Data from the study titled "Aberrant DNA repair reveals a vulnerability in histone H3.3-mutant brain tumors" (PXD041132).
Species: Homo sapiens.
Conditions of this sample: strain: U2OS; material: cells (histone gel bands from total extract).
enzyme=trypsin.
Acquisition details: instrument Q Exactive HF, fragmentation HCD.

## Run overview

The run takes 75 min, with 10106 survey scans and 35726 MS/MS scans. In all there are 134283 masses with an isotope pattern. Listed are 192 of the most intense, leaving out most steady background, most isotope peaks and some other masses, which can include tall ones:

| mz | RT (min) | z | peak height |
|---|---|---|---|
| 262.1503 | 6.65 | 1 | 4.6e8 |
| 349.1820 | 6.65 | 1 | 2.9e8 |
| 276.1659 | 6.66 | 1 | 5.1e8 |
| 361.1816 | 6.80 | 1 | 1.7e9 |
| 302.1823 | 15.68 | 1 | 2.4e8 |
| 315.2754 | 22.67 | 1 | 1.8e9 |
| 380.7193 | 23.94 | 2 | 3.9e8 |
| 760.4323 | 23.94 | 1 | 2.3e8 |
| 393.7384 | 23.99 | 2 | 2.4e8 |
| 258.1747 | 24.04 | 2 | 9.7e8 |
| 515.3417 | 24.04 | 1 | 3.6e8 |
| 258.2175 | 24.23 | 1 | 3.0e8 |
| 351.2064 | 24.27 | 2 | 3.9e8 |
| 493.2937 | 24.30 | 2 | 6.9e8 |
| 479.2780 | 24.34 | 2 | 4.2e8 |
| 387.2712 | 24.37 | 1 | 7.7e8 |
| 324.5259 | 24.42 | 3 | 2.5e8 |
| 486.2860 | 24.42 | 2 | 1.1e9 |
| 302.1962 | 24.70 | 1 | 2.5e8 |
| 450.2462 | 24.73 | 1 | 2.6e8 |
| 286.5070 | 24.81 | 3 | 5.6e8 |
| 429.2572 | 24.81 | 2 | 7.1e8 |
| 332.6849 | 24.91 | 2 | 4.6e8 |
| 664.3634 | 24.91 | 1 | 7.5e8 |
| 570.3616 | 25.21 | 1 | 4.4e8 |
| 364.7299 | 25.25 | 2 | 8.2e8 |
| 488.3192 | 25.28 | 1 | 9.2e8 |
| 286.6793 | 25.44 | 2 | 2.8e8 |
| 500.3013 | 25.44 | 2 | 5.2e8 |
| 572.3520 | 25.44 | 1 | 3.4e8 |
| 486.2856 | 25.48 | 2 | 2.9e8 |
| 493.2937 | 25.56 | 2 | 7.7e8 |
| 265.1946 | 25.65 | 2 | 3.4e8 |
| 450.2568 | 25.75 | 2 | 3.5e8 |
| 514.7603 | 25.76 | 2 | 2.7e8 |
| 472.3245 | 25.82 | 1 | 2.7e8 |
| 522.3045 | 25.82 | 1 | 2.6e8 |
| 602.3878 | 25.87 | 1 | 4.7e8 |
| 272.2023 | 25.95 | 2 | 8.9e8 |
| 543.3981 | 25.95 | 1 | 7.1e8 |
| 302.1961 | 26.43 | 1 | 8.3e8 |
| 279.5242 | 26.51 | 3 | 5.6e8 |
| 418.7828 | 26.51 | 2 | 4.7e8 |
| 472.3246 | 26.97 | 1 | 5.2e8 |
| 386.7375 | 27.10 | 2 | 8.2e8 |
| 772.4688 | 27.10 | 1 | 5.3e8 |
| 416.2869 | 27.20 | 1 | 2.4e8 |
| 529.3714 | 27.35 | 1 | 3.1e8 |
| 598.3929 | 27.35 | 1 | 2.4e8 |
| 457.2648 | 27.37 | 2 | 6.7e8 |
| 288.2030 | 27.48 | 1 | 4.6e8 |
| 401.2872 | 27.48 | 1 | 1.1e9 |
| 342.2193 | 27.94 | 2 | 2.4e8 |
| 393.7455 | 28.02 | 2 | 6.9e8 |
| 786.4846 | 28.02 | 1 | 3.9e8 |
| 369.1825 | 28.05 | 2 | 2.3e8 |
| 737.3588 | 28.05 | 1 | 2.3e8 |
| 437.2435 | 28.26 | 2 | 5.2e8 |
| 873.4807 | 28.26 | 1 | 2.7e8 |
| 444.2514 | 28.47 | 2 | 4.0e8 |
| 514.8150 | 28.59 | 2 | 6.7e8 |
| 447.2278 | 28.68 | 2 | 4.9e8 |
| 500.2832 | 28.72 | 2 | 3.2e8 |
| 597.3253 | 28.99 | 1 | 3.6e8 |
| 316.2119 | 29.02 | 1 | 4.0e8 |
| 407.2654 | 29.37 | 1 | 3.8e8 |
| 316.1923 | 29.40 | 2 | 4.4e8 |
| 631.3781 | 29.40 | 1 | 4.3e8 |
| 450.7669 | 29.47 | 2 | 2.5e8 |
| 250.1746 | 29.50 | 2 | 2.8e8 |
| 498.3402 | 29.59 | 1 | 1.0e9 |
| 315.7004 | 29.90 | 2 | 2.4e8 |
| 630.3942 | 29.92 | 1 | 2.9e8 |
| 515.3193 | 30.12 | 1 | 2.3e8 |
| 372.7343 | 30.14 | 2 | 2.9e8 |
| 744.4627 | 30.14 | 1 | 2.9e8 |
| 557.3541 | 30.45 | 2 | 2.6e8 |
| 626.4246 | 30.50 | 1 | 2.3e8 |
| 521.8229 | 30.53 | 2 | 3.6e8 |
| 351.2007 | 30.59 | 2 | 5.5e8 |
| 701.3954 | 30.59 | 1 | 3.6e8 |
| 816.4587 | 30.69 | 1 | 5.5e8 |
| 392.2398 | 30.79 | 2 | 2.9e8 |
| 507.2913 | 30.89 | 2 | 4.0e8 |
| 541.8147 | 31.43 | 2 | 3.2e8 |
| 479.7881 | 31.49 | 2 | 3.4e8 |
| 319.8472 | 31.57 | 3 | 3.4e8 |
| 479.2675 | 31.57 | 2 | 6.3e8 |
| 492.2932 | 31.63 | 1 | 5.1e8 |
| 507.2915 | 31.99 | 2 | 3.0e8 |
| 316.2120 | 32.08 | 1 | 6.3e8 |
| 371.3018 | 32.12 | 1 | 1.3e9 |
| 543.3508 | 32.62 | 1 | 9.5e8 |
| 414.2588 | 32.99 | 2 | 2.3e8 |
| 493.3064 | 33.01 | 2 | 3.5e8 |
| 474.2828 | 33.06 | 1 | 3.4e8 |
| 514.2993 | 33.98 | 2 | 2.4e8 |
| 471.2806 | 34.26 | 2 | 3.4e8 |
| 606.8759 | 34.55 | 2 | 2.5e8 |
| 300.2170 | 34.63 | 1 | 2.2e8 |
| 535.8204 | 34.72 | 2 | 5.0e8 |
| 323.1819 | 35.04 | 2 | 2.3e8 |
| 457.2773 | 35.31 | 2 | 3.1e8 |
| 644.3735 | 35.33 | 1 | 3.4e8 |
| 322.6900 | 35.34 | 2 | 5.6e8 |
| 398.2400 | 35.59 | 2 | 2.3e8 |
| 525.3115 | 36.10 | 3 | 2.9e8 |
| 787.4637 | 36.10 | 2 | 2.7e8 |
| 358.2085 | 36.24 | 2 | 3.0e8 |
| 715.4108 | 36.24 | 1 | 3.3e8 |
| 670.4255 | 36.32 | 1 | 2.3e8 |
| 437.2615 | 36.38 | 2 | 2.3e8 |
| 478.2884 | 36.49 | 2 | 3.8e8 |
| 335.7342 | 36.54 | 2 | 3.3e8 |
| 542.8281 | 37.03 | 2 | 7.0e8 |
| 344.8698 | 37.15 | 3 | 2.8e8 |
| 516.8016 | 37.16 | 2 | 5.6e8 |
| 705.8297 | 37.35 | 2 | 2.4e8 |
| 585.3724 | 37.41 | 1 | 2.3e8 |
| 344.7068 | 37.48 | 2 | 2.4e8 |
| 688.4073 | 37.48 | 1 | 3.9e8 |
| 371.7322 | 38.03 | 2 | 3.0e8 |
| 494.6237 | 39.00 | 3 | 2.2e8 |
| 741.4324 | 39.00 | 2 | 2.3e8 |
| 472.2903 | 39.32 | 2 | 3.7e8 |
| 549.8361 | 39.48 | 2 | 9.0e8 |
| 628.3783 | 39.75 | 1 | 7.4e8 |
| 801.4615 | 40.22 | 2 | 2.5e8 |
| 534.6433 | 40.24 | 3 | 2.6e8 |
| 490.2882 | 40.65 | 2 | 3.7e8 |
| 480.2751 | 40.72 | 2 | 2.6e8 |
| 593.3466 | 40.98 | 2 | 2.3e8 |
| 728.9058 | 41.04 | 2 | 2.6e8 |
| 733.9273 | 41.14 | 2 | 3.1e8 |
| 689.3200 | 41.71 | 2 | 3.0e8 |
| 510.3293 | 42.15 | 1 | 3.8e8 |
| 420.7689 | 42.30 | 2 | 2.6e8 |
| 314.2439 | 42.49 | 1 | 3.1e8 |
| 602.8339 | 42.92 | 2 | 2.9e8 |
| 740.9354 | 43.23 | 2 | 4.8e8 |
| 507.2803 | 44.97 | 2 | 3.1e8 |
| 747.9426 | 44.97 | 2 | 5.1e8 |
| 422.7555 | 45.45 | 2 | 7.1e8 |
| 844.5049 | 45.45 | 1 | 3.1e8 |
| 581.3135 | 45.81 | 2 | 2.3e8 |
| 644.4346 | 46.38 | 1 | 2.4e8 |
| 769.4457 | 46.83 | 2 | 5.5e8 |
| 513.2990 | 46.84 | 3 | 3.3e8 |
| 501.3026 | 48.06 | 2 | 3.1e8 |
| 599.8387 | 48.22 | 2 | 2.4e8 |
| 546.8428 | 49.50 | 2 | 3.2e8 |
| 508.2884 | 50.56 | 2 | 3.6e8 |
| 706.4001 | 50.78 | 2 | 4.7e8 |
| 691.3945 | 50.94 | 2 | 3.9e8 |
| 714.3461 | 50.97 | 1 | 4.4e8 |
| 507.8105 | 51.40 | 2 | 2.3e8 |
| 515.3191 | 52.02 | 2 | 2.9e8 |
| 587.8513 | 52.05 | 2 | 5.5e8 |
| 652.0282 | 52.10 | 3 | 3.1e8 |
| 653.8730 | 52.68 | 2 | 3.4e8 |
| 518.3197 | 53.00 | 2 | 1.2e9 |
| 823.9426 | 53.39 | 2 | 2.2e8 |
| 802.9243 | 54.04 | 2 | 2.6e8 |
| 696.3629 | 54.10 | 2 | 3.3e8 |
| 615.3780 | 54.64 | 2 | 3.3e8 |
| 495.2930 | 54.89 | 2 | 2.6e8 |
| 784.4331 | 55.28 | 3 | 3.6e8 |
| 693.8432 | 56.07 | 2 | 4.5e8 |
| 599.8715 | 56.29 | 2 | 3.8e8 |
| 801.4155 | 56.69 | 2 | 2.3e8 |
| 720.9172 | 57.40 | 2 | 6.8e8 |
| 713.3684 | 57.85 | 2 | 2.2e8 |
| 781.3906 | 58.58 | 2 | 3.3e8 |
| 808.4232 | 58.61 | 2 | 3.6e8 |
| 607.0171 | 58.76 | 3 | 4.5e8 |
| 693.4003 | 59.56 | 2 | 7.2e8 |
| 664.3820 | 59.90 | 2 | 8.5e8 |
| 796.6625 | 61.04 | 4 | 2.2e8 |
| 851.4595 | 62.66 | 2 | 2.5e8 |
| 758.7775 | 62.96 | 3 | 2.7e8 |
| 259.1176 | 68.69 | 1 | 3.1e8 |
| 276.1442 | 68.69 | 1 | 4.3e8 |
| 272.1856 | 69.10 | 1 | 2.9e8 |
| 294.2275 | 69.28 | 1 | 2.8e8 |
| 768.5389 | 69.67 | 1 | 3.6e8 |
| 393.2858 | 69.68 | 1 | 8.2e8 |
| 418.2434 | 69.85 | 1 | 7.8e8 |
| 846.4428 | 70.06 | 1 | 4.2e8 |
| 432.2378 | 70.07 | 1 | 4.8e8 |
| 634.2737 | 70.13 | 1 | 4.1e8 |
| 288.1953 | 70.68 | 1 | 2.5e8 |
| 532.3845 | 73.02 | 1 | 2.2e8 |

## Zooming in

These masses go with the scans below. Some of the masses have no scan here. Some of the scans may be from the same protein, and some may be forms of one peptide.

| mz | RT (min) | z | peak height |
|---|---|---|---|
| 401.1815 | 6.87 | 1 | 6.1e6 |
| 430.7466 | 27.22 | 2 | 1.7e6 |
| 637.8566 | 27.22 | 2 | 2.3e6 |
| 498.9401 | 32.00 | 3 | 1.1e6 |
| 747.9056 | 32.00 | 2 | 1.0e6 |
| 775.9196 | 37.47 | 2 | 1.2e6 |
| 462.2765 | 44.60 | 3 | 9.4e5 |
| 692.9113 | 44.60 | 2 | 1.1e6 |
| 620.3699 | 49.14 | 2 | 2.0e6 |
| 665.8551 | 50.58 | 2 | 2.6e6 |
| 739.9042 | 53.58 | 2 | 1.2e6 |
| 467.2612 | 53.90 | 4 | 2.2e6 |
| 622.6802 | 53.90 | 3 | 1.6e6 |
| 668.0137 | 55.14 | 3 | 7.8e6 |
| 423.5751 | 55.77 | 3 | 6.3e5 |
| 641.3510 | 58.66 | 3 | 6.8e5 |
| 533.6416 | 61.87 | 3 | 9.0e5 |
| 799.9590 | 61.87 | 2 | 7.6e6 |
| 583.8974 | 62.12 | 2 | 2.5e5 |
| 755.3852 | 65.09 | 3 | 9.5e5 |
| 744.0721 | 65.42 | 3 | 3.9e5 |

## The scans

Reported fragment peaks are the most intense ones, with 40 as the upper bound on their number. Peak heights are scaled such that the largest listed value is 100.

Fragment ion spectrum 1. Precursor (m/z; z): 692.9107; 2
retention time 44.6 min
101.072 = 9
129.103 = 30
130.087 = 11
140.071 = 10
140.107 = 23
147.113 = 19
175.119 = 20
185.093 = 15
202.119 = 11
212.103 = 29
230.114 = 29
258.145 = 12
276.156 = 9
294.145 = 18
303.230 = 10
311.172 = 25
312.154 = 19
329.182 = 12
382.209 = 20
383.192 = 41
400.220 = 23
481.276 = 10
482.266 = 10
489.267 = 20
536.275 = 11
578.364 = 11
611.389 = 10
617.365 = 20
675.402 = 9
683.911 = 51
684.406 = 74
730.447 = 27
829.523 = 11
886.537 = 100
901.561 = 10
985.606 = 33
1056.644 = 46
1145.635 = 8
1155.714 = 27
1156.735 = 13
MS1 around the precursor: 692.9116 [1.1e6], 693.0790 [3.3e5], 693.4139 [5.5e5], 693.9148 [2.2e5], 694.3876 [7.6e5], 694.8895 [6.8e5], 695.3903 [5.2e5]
Leading candidate: QTVAVGVIKNVEK - 99%
Matched peaks: y1 = 147.113, y2 = 276.156, y4 = 489.267, y5 = 617.365, y6 = 730.447, y7 = 829.523, y8 = 886.537, y9 = 985.606, y10 = 1056.644, y11 = 1155.714, y11^2 = 578.364, b2 = 230.114, b3 = 329.182, b4 = 400.220, y1-H2O = 129.103, y1-NH3 = 130.087, y2-H2O = 258.145, b2-H2O = 212.103, b3-H2O = 311.172, b3-NH3 = 312.154, b4-H2O = 382.209, b4-NH3 = 383.192, b5-H2O = 481.276, b5-NH3 = 482.266, a1 = 101.072, a2 = 202.119, precursor-H2O^2 = 683.911, precursor-NH3^2 = 684.406

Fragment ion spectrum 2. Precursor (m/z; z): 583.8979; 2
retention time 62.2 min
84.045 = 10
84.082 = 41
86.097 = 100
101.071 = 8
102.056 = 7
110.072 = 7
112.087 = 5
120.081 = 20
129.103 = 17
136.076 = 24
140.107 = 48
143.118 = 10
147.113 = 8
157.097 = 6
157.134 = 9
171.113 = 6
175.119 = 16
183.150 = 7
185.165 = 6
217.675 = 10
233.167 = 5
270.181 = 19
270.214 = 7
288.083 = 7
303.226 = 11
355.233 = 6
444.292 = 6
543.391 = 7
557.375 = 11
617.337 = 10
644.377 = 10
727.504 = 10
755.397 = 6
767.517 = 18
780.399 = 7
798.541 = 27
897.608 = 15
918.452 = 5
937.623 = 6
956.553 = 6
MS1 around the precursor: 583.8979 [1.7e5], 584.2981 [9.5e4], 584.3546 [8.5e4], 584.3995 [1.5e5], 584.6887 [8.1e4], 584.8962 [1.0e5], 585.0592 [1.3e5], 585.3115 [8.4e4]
Leading candidate: VGLVAK(prop)GLLLK - 90%
Matched peaks: y1 = 147.113, y5 = 543.391, y6 = 727.504, y7 = 798.541, y8 = 897.608, b2 = 157.097, b3 = 270.181, a2 = 129.103, int. VAK(prop) = 355.233, imm K-NH3 = 84.082, imm L/I = 86.097

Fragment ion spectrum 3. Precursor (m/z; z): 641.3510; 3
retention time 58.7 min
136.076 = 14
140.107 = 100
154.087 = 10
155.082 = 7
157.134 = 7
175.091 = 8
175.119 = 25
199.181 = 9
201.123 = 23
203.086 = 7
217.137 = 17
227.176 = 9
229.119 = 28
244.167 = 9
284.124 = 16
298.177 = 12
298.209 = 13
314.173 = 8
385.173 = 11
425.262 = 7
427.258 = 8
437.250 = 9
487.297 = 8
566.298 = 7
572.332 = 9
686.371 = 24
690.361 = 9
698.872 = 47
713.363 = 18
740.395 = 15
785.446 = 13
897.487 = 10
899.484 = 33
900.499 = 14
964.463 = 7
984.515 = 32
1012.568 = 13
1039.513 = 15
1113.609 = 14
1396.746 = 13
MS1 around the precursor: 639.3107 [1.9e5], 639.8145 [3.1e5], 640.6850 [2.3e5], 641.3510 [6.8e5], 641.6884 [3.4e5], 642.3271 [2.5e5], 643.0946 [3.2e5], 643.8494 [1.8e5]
Leading candidate: VELK(prop)PGETLNVNFHLR - 90%
Matched peaks: y1 = 175.119, y3 = 425.262, y4 = 572.332, y5 = 686.371, y6 = 785.446, y7 = 899.484, y8 = 1012.568, y9 = 1113.609, y12 = 1396.746, y12^2 = 698.872, b2 = 229.119, y12-NH3^2 = 690.361, b13-H2O^2 = 740.395, a2 = 201.123, int. PG = 155.082, int. PGE = 284.124, int. PGET = 385.173, int. ELK(prop) = 427.258

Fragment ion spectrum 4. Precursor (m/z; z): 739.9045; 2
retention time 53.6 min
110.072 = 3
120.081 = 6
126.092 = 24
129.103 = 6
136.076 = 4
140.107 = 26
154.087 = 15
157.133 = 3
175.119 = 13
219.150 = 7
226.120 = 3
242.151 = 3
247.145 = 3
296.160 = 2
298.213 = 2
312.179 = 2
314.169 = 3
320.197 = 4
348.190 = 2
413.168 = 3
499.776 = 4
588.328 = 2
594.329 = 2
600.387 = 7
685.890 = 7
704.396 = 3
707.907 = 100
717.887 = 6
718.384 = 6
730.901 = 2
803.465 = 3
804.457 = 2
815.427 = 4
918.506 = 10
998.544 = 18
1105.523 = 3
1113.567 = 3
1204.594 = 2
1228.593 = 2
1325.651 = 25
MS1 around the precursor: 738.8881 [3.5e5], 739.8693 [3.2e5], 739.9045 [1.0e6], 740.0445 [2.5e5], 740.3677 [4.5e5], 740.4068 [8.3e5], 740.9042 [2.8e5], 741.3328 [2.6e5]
Leading candidate: FVEK(prop)PQVFVSNK at M+1 - 40%; or something unlisted - 60%
Matched peaks: y3 = 348.190, y5 = 594.329, y8 = 918.506, b2 = 247.145, y1-H2O = 129.103, a2 = 219.150, precursor-NH3^2 = 730.901, imm F = 120.081

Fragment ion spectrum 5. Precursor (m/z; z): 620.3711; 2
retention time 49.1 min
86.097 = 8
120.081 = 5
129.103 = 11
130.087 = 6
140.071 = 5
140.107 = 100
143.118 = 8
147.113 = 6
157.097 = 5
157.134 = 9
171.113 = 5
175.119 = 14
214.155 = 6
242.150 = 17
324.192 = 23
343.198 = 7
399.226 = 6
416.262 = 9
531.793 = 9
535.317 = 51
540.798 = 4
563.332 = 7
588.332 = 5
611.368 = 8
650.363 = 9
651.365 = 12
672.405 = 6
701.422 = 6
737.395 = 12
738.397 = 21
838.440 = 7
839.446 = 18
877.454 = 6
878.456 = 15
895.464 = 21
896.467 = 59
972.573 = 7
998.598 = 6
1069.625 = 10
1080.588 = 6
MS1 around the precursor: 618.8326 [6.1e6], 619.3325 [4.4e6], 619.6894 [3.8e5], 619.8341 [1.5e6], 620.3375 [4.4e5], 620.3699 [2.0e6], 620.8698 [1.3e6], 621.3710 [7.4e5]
Leading candidate: VAPSK(prop)LEALQK - 90%
Matched peaks: y1 = 147.113, y5 = 588.332, y6 = 701.422, y8 = 972.573, y9 = 1069.625, y9^2 = 535.317, b2 = 171.113, y1-H2O = 129.103, y1-NH3 = 130.087, a2 = 143.118, precursor-H2O^2 = 611.368, imm L/I = 86.097

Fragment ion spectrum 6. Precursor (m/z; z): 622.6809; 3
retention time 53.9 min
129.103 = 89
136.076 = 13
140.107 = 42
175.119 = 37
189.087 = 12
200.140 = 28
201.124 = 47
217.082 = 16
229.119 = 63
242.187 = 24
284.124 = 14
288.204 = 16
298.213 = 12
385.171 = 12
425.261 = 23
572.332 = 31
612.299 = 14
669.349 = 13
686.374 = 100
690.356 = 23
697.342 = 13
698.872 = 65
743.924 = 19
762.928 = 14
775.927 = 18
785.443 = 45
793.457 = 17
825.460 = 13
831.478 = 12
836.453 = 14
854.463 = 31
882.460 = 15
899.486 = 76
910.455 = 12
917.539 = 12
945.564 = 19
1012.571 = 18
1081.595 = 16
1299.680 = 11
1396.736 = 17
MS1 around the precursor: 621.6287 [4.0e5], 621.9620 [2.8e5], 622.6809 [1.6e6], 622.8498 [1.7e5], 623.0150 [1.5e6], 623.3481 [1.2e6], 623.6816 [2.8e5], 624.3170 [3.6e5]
Relative to scan 3, the neutral mass is about 56.01 Da lighter. Shared peaks include that scan's y3, y4, y5, y6, y7, y8, y12 and y12^2.
Leading candidate: VELKPGETLNVNFHLR - 99%
Matched peaks: y1 = 175.119, y2 = 288.204, y3 = 425.261, y4 = 572.332, y5 = 686.374, y6 = 785.443, y7 = 899.486, y8 = 1012.571, y11 = 1299.680, y12 = 1396.736, y12^2 = 698.872, b2 = 229.119, b8 = 854.463, b10 = 1081.595, y5-NH3 = 669.349, y7-NH3 = 882.460, y12-NH3^2 = 690.356, b8-H2O = 836.453, a2 = 201.124, int. LK = 242.187, int. PGE = 284.124, int. PGET = 385.171, int. PGETLN = 612.299

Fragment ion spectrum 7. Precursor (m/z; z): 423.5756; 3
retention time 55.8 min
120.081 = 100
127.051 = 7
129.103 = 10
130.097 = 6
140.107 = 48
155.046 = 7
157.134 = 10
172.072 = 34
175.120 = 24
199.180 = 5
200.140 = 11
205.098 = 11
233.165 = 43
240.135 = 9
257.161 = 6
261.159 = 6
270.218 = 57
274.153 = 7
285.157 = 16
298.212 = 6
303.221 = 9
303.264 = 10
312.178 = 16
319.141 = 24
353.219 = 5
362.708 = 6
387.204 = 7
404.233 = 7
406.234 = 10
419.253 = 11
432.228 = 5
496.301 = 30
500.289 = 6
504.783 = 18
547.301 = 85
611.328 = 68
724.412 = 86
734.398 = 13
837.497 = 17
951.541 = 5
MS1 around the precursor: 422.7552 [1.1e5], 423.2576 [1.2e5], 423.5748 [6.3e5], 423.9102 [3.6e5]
Leading candidate: LFGNILDK(prop)HR - 90%
Matched peaks: y1 = 175.120, y2 = 312.178, y3 = 496.301, y4 = 611.328, y5 = 724.412, y5^2 = 362.708, y6 = 837.497, y6^2 = 419.253, y7 = 951.541, y8^2 = 504.783, b2 = 261.159, b4 = 432.228, a2 = 233.165, a4 = 404.233, int. GN = 172.072, int. FG = 205.098, int. GNI = 285.157, int. FGN = 319.141, imm F = 120.081

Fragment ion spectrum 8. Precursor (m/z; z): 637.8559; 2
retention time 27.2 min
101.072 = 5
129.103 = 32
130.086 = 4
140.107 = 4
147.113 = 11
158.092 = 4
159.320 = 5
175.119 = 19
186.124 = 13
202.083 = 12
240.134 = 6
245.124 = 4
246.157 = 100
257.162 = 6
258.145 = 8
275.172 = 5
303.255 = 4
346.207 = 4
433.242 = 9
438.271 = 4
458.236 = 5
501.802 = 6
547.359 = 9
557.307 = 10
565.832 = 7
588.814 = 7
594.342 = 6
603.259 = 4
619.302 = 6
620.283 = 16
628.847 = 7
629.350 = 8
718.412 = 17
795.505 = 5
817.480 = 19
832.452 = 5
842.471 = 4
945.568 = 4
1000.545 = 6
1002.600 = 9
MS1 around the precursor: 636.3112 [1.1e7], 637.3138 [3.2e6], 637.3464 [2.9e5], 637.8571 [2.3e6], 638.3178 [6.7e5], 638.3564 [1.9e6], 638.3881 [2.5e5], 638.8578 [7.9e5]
Leading candidate: SGGAGKVTK(prop)SAQK - 90%
Matched peaks: y1 = 147.113, y2 = 275.172, y3 = 346.207, y4 = 433.242, y6 = 718.412, y7 = 817.480, y8 = 945.568, y9 = 1002.600, y9^2 = 501.802, y11^2 = 565.832, y12^2 = 594.342, b3 = 202.083, b6 = 458.236, b7 = 557.307, b9 = 842.471, b11 = 1000.545, y1-H2O = 129.103, y1-NH3 = 130.086, y2-H2O = 257.162, y2-NH3 = 258.145, precursor-H2O^2 = 628.847, precursor-NH3^2 = 629.350, imm Q = 101.072

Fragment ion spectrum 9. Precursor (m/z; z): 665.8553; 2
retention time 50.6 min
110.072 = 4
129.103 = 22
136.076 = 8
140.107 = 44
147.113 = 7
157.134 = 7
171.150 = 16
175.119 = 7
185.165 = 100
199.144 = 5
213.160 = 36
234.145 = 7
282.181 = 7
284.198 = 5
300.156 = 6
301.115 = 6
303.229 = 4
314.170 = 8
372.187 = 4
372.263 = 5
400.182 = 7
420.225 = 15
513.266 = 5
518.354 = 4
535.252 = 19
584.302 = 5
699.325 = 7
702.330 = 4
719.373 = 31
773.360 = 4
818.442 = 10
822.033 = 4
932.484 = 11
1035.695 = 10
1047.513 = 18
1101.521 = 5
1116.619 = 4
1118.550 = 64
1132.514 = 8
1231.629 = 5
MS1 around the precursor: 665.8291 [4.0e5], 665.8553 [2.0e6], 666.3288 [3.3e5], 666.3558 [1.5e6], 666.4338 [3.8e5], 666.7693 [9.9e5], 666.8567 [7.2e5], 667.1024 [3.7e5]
Leading candidate: VIADNVK(prop)DWSK - 90%
Matched peaks: y1 = 147.113, y2 = 234.145, y3 = 420.225, y4 = 535.252, y5 = 719.373, y6 = 818.442, y7 = 932.484, y8 = 1047.513, y9 = 1118.550, y10 = 1231.629, b2 = 213.160, b3 = 284.198, b5 = 513.266, y1-H2O = 129.103, y9-NH3 = 1101.521, a2 = 185.165, int. K(prop)D = 300.156, int. ADN = 301.115, int. ADNV = 400.182

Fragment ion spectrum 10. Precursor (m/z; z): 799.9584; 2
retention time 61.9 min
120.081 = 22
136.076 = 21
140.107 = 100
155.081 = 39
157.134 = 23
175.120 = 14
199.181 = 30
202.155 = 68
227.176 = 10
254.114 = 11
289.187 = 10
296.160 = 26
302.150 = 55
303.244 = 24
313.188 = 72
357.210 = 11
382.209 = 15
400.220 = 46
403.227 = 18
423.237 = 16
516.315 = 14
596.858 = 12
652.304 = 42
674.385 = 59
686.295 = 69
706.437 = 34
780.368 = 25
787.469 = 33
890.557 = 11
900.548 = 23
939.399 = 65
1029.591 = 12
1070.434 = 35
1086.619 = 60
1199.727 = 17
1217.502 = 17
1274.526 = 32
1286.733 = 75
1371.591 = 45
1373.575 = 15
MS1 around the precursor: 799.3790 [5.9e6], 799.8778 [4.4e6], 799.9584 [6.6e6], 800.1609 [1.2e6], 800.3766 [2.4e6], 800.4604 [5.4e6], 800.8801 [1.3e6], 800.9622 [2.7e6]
Leading candidate: K(prop)QSLGELIGTLNAAK - 90%
Matched peaks: y3 = 289.187, y4 = 403.227, y5 = 516.315, y7 = 674.385, y8 = 787.469, y9 = 900.548, y10 = 1029.591, y11 = 1086.619, y13 = 1286.733, b2 = 313.188, b3 = 400.220, b2-NH3 = 296.160, b3-H2O = 382.209, a1 = 157.134

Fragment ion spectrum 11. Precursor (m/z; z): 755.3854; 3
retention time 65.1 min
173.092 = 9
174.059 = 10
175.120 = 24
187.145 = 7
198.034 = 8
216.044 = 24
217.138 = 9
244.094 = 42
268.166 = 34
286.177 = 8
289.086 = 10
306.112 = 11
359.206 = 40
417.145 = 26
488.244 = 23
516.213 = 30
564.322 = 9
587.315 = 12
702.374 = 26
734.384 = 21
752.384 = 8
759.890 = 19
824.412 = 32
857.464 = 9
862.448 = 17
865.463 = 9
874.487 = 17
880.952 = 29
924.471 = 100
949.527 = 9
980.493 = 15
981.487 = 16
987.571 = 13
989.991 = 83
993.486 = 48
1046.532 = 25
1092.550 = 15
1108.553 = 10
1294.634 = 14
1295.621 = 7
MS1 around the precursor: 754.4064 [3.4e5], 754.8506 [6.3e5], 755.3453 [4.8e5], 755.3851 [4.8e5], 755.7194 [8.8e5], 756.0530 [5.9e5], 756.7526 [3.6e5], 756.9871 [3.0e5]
Leading candidate: ATIMSLEDFEQRLNQAIER - 99%
Matched peaks: y1 = 175.120, y9^2 = 564.322, y11^2 = 702.374, y12^2 = 759.890, y13^2 = 824.412, y14^2 = 880.952, y15^2 = 924.471, y16^2 = 989.991, y17^2 = 1046.532, b2 = 173.092, b3 = 286.177, b3-H2O = 268.166

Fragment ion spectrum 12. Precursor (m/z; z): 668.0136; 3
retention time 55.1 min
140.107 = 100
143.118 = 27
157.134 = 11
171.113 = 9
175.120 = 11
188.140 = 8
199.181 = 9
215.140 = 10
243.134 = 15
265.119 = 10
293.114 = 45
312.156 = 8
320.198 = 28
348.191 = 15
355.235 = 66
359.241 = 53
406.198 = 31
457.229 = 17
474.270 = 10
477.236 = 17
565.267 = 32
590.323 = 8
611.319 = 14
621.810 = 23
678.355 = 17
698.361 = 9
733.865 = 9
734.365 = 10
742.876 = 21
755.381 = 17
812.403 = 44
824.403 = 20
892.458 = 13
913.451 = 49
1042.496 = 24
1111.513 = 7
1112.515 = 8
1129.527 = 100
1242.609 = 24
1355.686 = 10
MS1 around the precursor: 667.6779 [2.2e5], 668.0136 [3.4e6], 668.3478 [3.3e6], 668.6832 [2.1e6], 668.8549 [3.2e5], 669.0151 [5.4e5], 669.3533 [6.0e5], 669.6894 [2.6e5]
Leading candidate: GLK(prop)YELISETGGSHDK(prop)R - 90%
Matched peaks: y1 = 175.120, y2 = 359.241, y3 = 474.270, y5 = 698.361, y6 = 755.381, y7 = 812.403, y8 = 913.451, y8^2 = 457.229, y9 = 1042.496, y10 = 1129.527, y10^2 = 565.267, y11 = 1242.609, y11^2 = 621.810, y12 = 1355.686, y12^2 = 678.355, y13^2 = 742.876, y14^2 = 824.403, b2 = 171.113, b3 = 355.235, y10-H2O = 1111.513, y13-H2O^2 = 733.865, y13-NH3^2 = 734.365, a2 = 143.118, int. EL-CO = 215.140, int. EL = 243.134, int. YE-CO = 265.119, int. YE = 293.114, int. K(prop)Y-CO = 320.198, int. K(prop)Y = 348.191, int. YEL = 406.198, int. K(prop)YE = 477.236, int. LK(prop)YE = 590.323, y10-H2O iso1 = 1112.515

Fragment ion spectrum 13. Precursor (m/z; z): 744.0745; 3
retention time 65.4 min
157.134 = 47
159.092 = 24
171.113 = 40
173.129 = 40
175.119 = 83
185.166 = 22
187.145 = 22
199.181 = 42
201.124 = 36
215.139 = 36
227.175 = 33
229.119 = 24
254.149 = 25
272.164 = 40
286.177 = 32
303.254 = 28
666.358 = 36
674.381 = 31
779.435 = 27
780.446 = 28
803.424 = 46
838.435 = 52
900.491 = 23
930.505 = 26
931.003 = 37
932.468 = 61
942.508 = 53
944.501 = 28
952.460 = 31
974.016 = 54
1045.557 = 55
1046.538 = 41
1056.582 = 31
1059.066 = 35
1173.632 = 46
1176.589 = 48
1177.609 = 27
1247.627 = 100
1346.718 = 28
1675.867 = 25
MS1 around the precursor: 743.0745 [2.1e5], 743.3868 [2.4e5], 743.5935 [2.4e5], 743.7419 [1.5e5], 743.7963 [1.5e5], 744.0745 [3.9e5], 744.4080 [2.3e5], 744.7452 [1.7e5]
Leading candidate: IGISK(prop)SELVAMLEEEELRK - 90%
Matched peaks: y5 = 674.381, y6 = 803.424, y7 = 932.468, y8 = 1045.557, y9 = 1176.589, y10 = 1247.627, y11 = 1346.718, y14 = 1675.867, y14^2 = 838.435, y15^2 = 930.505, y16^2 = 974.016, y18^2 = 1059.066, b2 = 171.113, y15^2 iso1 = 931.003

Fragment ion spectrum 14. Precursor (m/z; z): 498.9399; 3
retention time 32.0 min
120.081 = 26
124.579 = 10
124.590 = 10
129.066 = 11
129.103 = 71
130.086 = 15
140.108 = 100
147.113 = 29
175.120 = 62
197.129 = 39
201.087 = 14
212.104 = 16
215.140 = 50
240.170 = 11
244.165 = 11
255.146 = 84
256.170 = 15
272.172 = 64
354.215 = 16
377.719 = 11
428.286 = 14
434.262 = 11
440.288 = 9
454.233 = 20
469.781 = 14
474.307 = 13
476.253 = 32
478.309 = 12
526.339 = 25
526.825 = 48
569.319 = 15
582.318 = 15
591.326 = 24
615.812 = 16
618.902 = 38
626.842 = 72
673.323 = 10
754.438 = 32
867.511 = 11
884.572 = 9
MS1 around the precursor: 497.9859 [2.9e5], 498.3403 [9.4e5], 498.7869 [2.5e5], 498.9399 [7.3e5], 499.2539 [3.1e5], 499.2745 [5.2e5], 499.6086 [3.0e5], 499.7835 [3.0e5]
Leading candidate: EIAENALGKHKER - 99%
Matched peaks: y1 = 175.120, y4 = 569.319, y6 = 754.438, y6^2 = 377.719, y7 = 867.511, y7^2 = 434.262, y8^2 = 469.781, y10^2 = 591.326, y11^2 = 626.842, y10-H2O^2 = 582.318, a2 = 215.140

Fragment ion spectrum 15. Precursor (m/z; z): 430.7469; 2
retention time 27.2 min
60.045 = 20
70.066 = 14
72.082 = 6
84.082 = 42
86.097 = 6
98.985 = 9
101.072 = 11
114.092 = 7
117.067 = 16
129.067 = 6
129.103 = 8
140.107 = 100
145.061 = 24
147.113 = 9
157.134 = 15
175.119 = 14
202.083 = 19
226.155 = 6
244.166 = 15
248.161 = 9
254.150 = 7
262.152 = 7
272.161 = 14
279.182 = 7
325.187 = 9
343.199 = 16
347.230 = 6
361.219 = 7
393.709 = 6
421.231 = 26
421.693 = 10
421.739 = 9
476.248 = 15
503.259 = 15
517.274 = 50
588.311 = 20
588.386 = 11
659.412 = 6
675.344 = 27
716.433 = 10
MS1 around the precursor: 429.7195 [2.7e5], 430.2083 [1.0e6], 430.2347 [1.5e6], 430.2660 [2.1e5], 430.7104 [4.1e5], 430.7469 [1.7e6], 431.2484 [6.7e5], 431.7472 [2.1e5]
Leading candidate: SGGAGK(prop)VTK - 90%
Matched peaks: y1 = 147.113, y2 = 248.161, y3 = 347.230, y6 = 659.412, y7 = 716.433, b2 = 145.061, b3 = 202.083, y1-H2O = 129.103, a1 = 60.045, a2 = 117.067, precursor-H2O^2 = 421.739, imm V = 72.082, imm K-NH3 = 84.082

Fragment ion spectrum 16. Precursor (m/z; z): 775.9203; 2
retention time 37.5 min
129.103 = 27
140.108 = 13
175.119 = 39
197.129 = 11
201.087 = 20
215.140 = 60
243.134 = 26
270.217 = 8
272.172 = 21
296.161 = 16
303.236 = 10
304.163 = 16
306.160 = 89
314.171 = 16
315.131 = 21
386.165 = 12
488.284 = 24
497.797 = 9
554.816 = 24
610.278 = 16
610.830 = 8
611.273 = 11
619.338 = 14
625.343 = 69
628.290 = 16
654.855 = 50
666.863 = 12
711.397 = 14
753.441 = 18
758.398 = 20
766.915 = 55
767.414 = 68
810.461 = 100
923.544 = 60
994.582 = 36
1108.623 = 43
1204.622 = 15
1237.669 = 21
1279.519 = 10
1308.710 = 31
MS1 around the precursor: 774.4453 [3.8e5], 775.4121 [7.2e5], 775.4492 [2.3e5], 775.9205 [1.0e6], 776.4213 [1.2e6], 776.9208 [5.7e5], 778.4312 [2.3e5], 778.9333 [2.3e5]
Against scan 14, the neutral mass is about 56.03 Da heavier. Shared peaks include that scan's y1. Shifted by that mass, divided by the ion's charge: that scan's y4 to 625.343, y6 to 810.461, y7 to 923.544, y8^2 to 497.797, y10^2 to 619.338.
Leading candidate: EIAENALGKHK(prop)ER - 90%
Matched peaks: y1 = 175.119, y2 = 304.163, y3 = 488.284, y4 = 625.343, y5 = 753.441, y6 = 810.461, y7 = 923.544, y8 = 994.582, y8^2 = 497.797, y9 = 1108.623, y9^2 = 554.816, y10 = 1237.669, y10^2 = 619.338, y11 = 1308.710, y11^2 = 654.855, y12^2 = 711.397, b2 = 243.134, b3 = 314.171, b6 = 628.290, y10-NH3^2 = 610.830, b3-H2O = 296.161, b6-NH3 = 611.273, a2 = 215.140, precursor-H2O^2 = 766.915, int. AE = 201.087, int. AEN = 315.131, int. AENA = 386.165, precursor-H2O^2 iso1 = 767.414

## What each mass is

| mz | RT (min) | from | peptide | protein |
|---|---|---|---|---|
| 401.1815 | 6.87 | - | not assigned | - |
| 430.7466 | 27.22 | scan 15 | SGGAGK(prop)VTK | EEF1A2 |
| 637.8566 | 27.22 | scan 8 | SGGAGKVTK(prop)SAQK | EEF1A2 |
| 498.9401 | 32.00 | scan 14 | EIAENALGKHKER | HNRNPH3 |
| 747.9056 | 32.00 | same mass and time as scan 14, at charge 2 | EIAENALGKHKER | HNRNPH3 |
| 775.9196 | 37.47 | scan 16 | EIAENALGKHK(prop)ER | HNRNPH3 |
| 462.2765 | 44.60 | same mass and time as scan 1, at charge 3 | QTVAVGVIKNVEK | EEF1A2 |
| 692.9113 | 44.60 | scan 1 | QTVAVGVIKNVEK | EEF1A2 |
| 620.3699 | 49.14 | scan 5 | VAPSK(prop)LEALQK | NELFB (or a close relative) |
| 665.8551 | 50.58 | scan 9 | VIADNVK(prop)DWSK | TPI1 |
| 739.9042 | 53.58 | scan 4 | FVEK(prop)PQVFVSNK at M+1 (only a guess) | GMPPB, if the peptide is right |
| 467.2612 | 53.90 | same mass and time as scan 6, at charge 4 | VELKPGETLNVNFHLR | C3 of Bos taurus, a contaminant |
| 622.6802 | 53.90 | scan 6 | VELKPGETLNVNFHLR | C3 of Bos taurus, a contaminant |
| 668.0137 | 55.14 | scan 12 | GLK(prop)YELISETGGSHDK(prop)R | ILF3 (or a close relative) |
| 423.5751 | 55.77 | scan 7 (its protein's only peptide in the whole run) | LFGNILDK(prop)HR | DNMT1 (rests on one peptide) |
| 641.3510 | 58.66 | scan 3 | VELK(prop)PGETLNVNFHLR | C3 of Bos taurus, a contaminant |
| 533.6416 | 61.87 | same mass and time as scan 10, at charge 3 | K(prop)QSLGELIGTLNAAK | TPI1 |
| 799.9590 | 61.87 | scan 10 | K(prop)QSLGELIGTLNAAK | TPI1 |
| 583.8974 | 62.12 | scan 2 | VGLVAK(prop)GLLLK | ILF3 |
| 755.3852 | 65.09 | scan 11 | ATIMSLEDFEQRLNQAIER | NDE1 |
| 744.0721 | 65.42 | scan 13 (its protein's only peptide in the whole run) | IGISK(prop)SELVAMLEEEELRK | ARL1 (rests on one peptide) |

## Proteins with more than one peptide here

- Scans 1, 8 and 15: 3 peptides of Elongation factor 1-alpha 2 (EEF1A2, Q05639). These scans cover residues 431-443 and 445-457 of its 463 residues.
- Scans 2 and 12: 2 peptides of Interleukin enhancer-binding factor 3 (ILF3, Q12906). These scans cover residues 95-105 and 538-554 of its 894 residues. 1 of the peptides could also come from a close relative.
- Scans 9 and 10: 2 peptides of Triosephosphate isomerase (TPI1, P60174). These scans cover residues 19-33 and 150-160 of its 249 residues.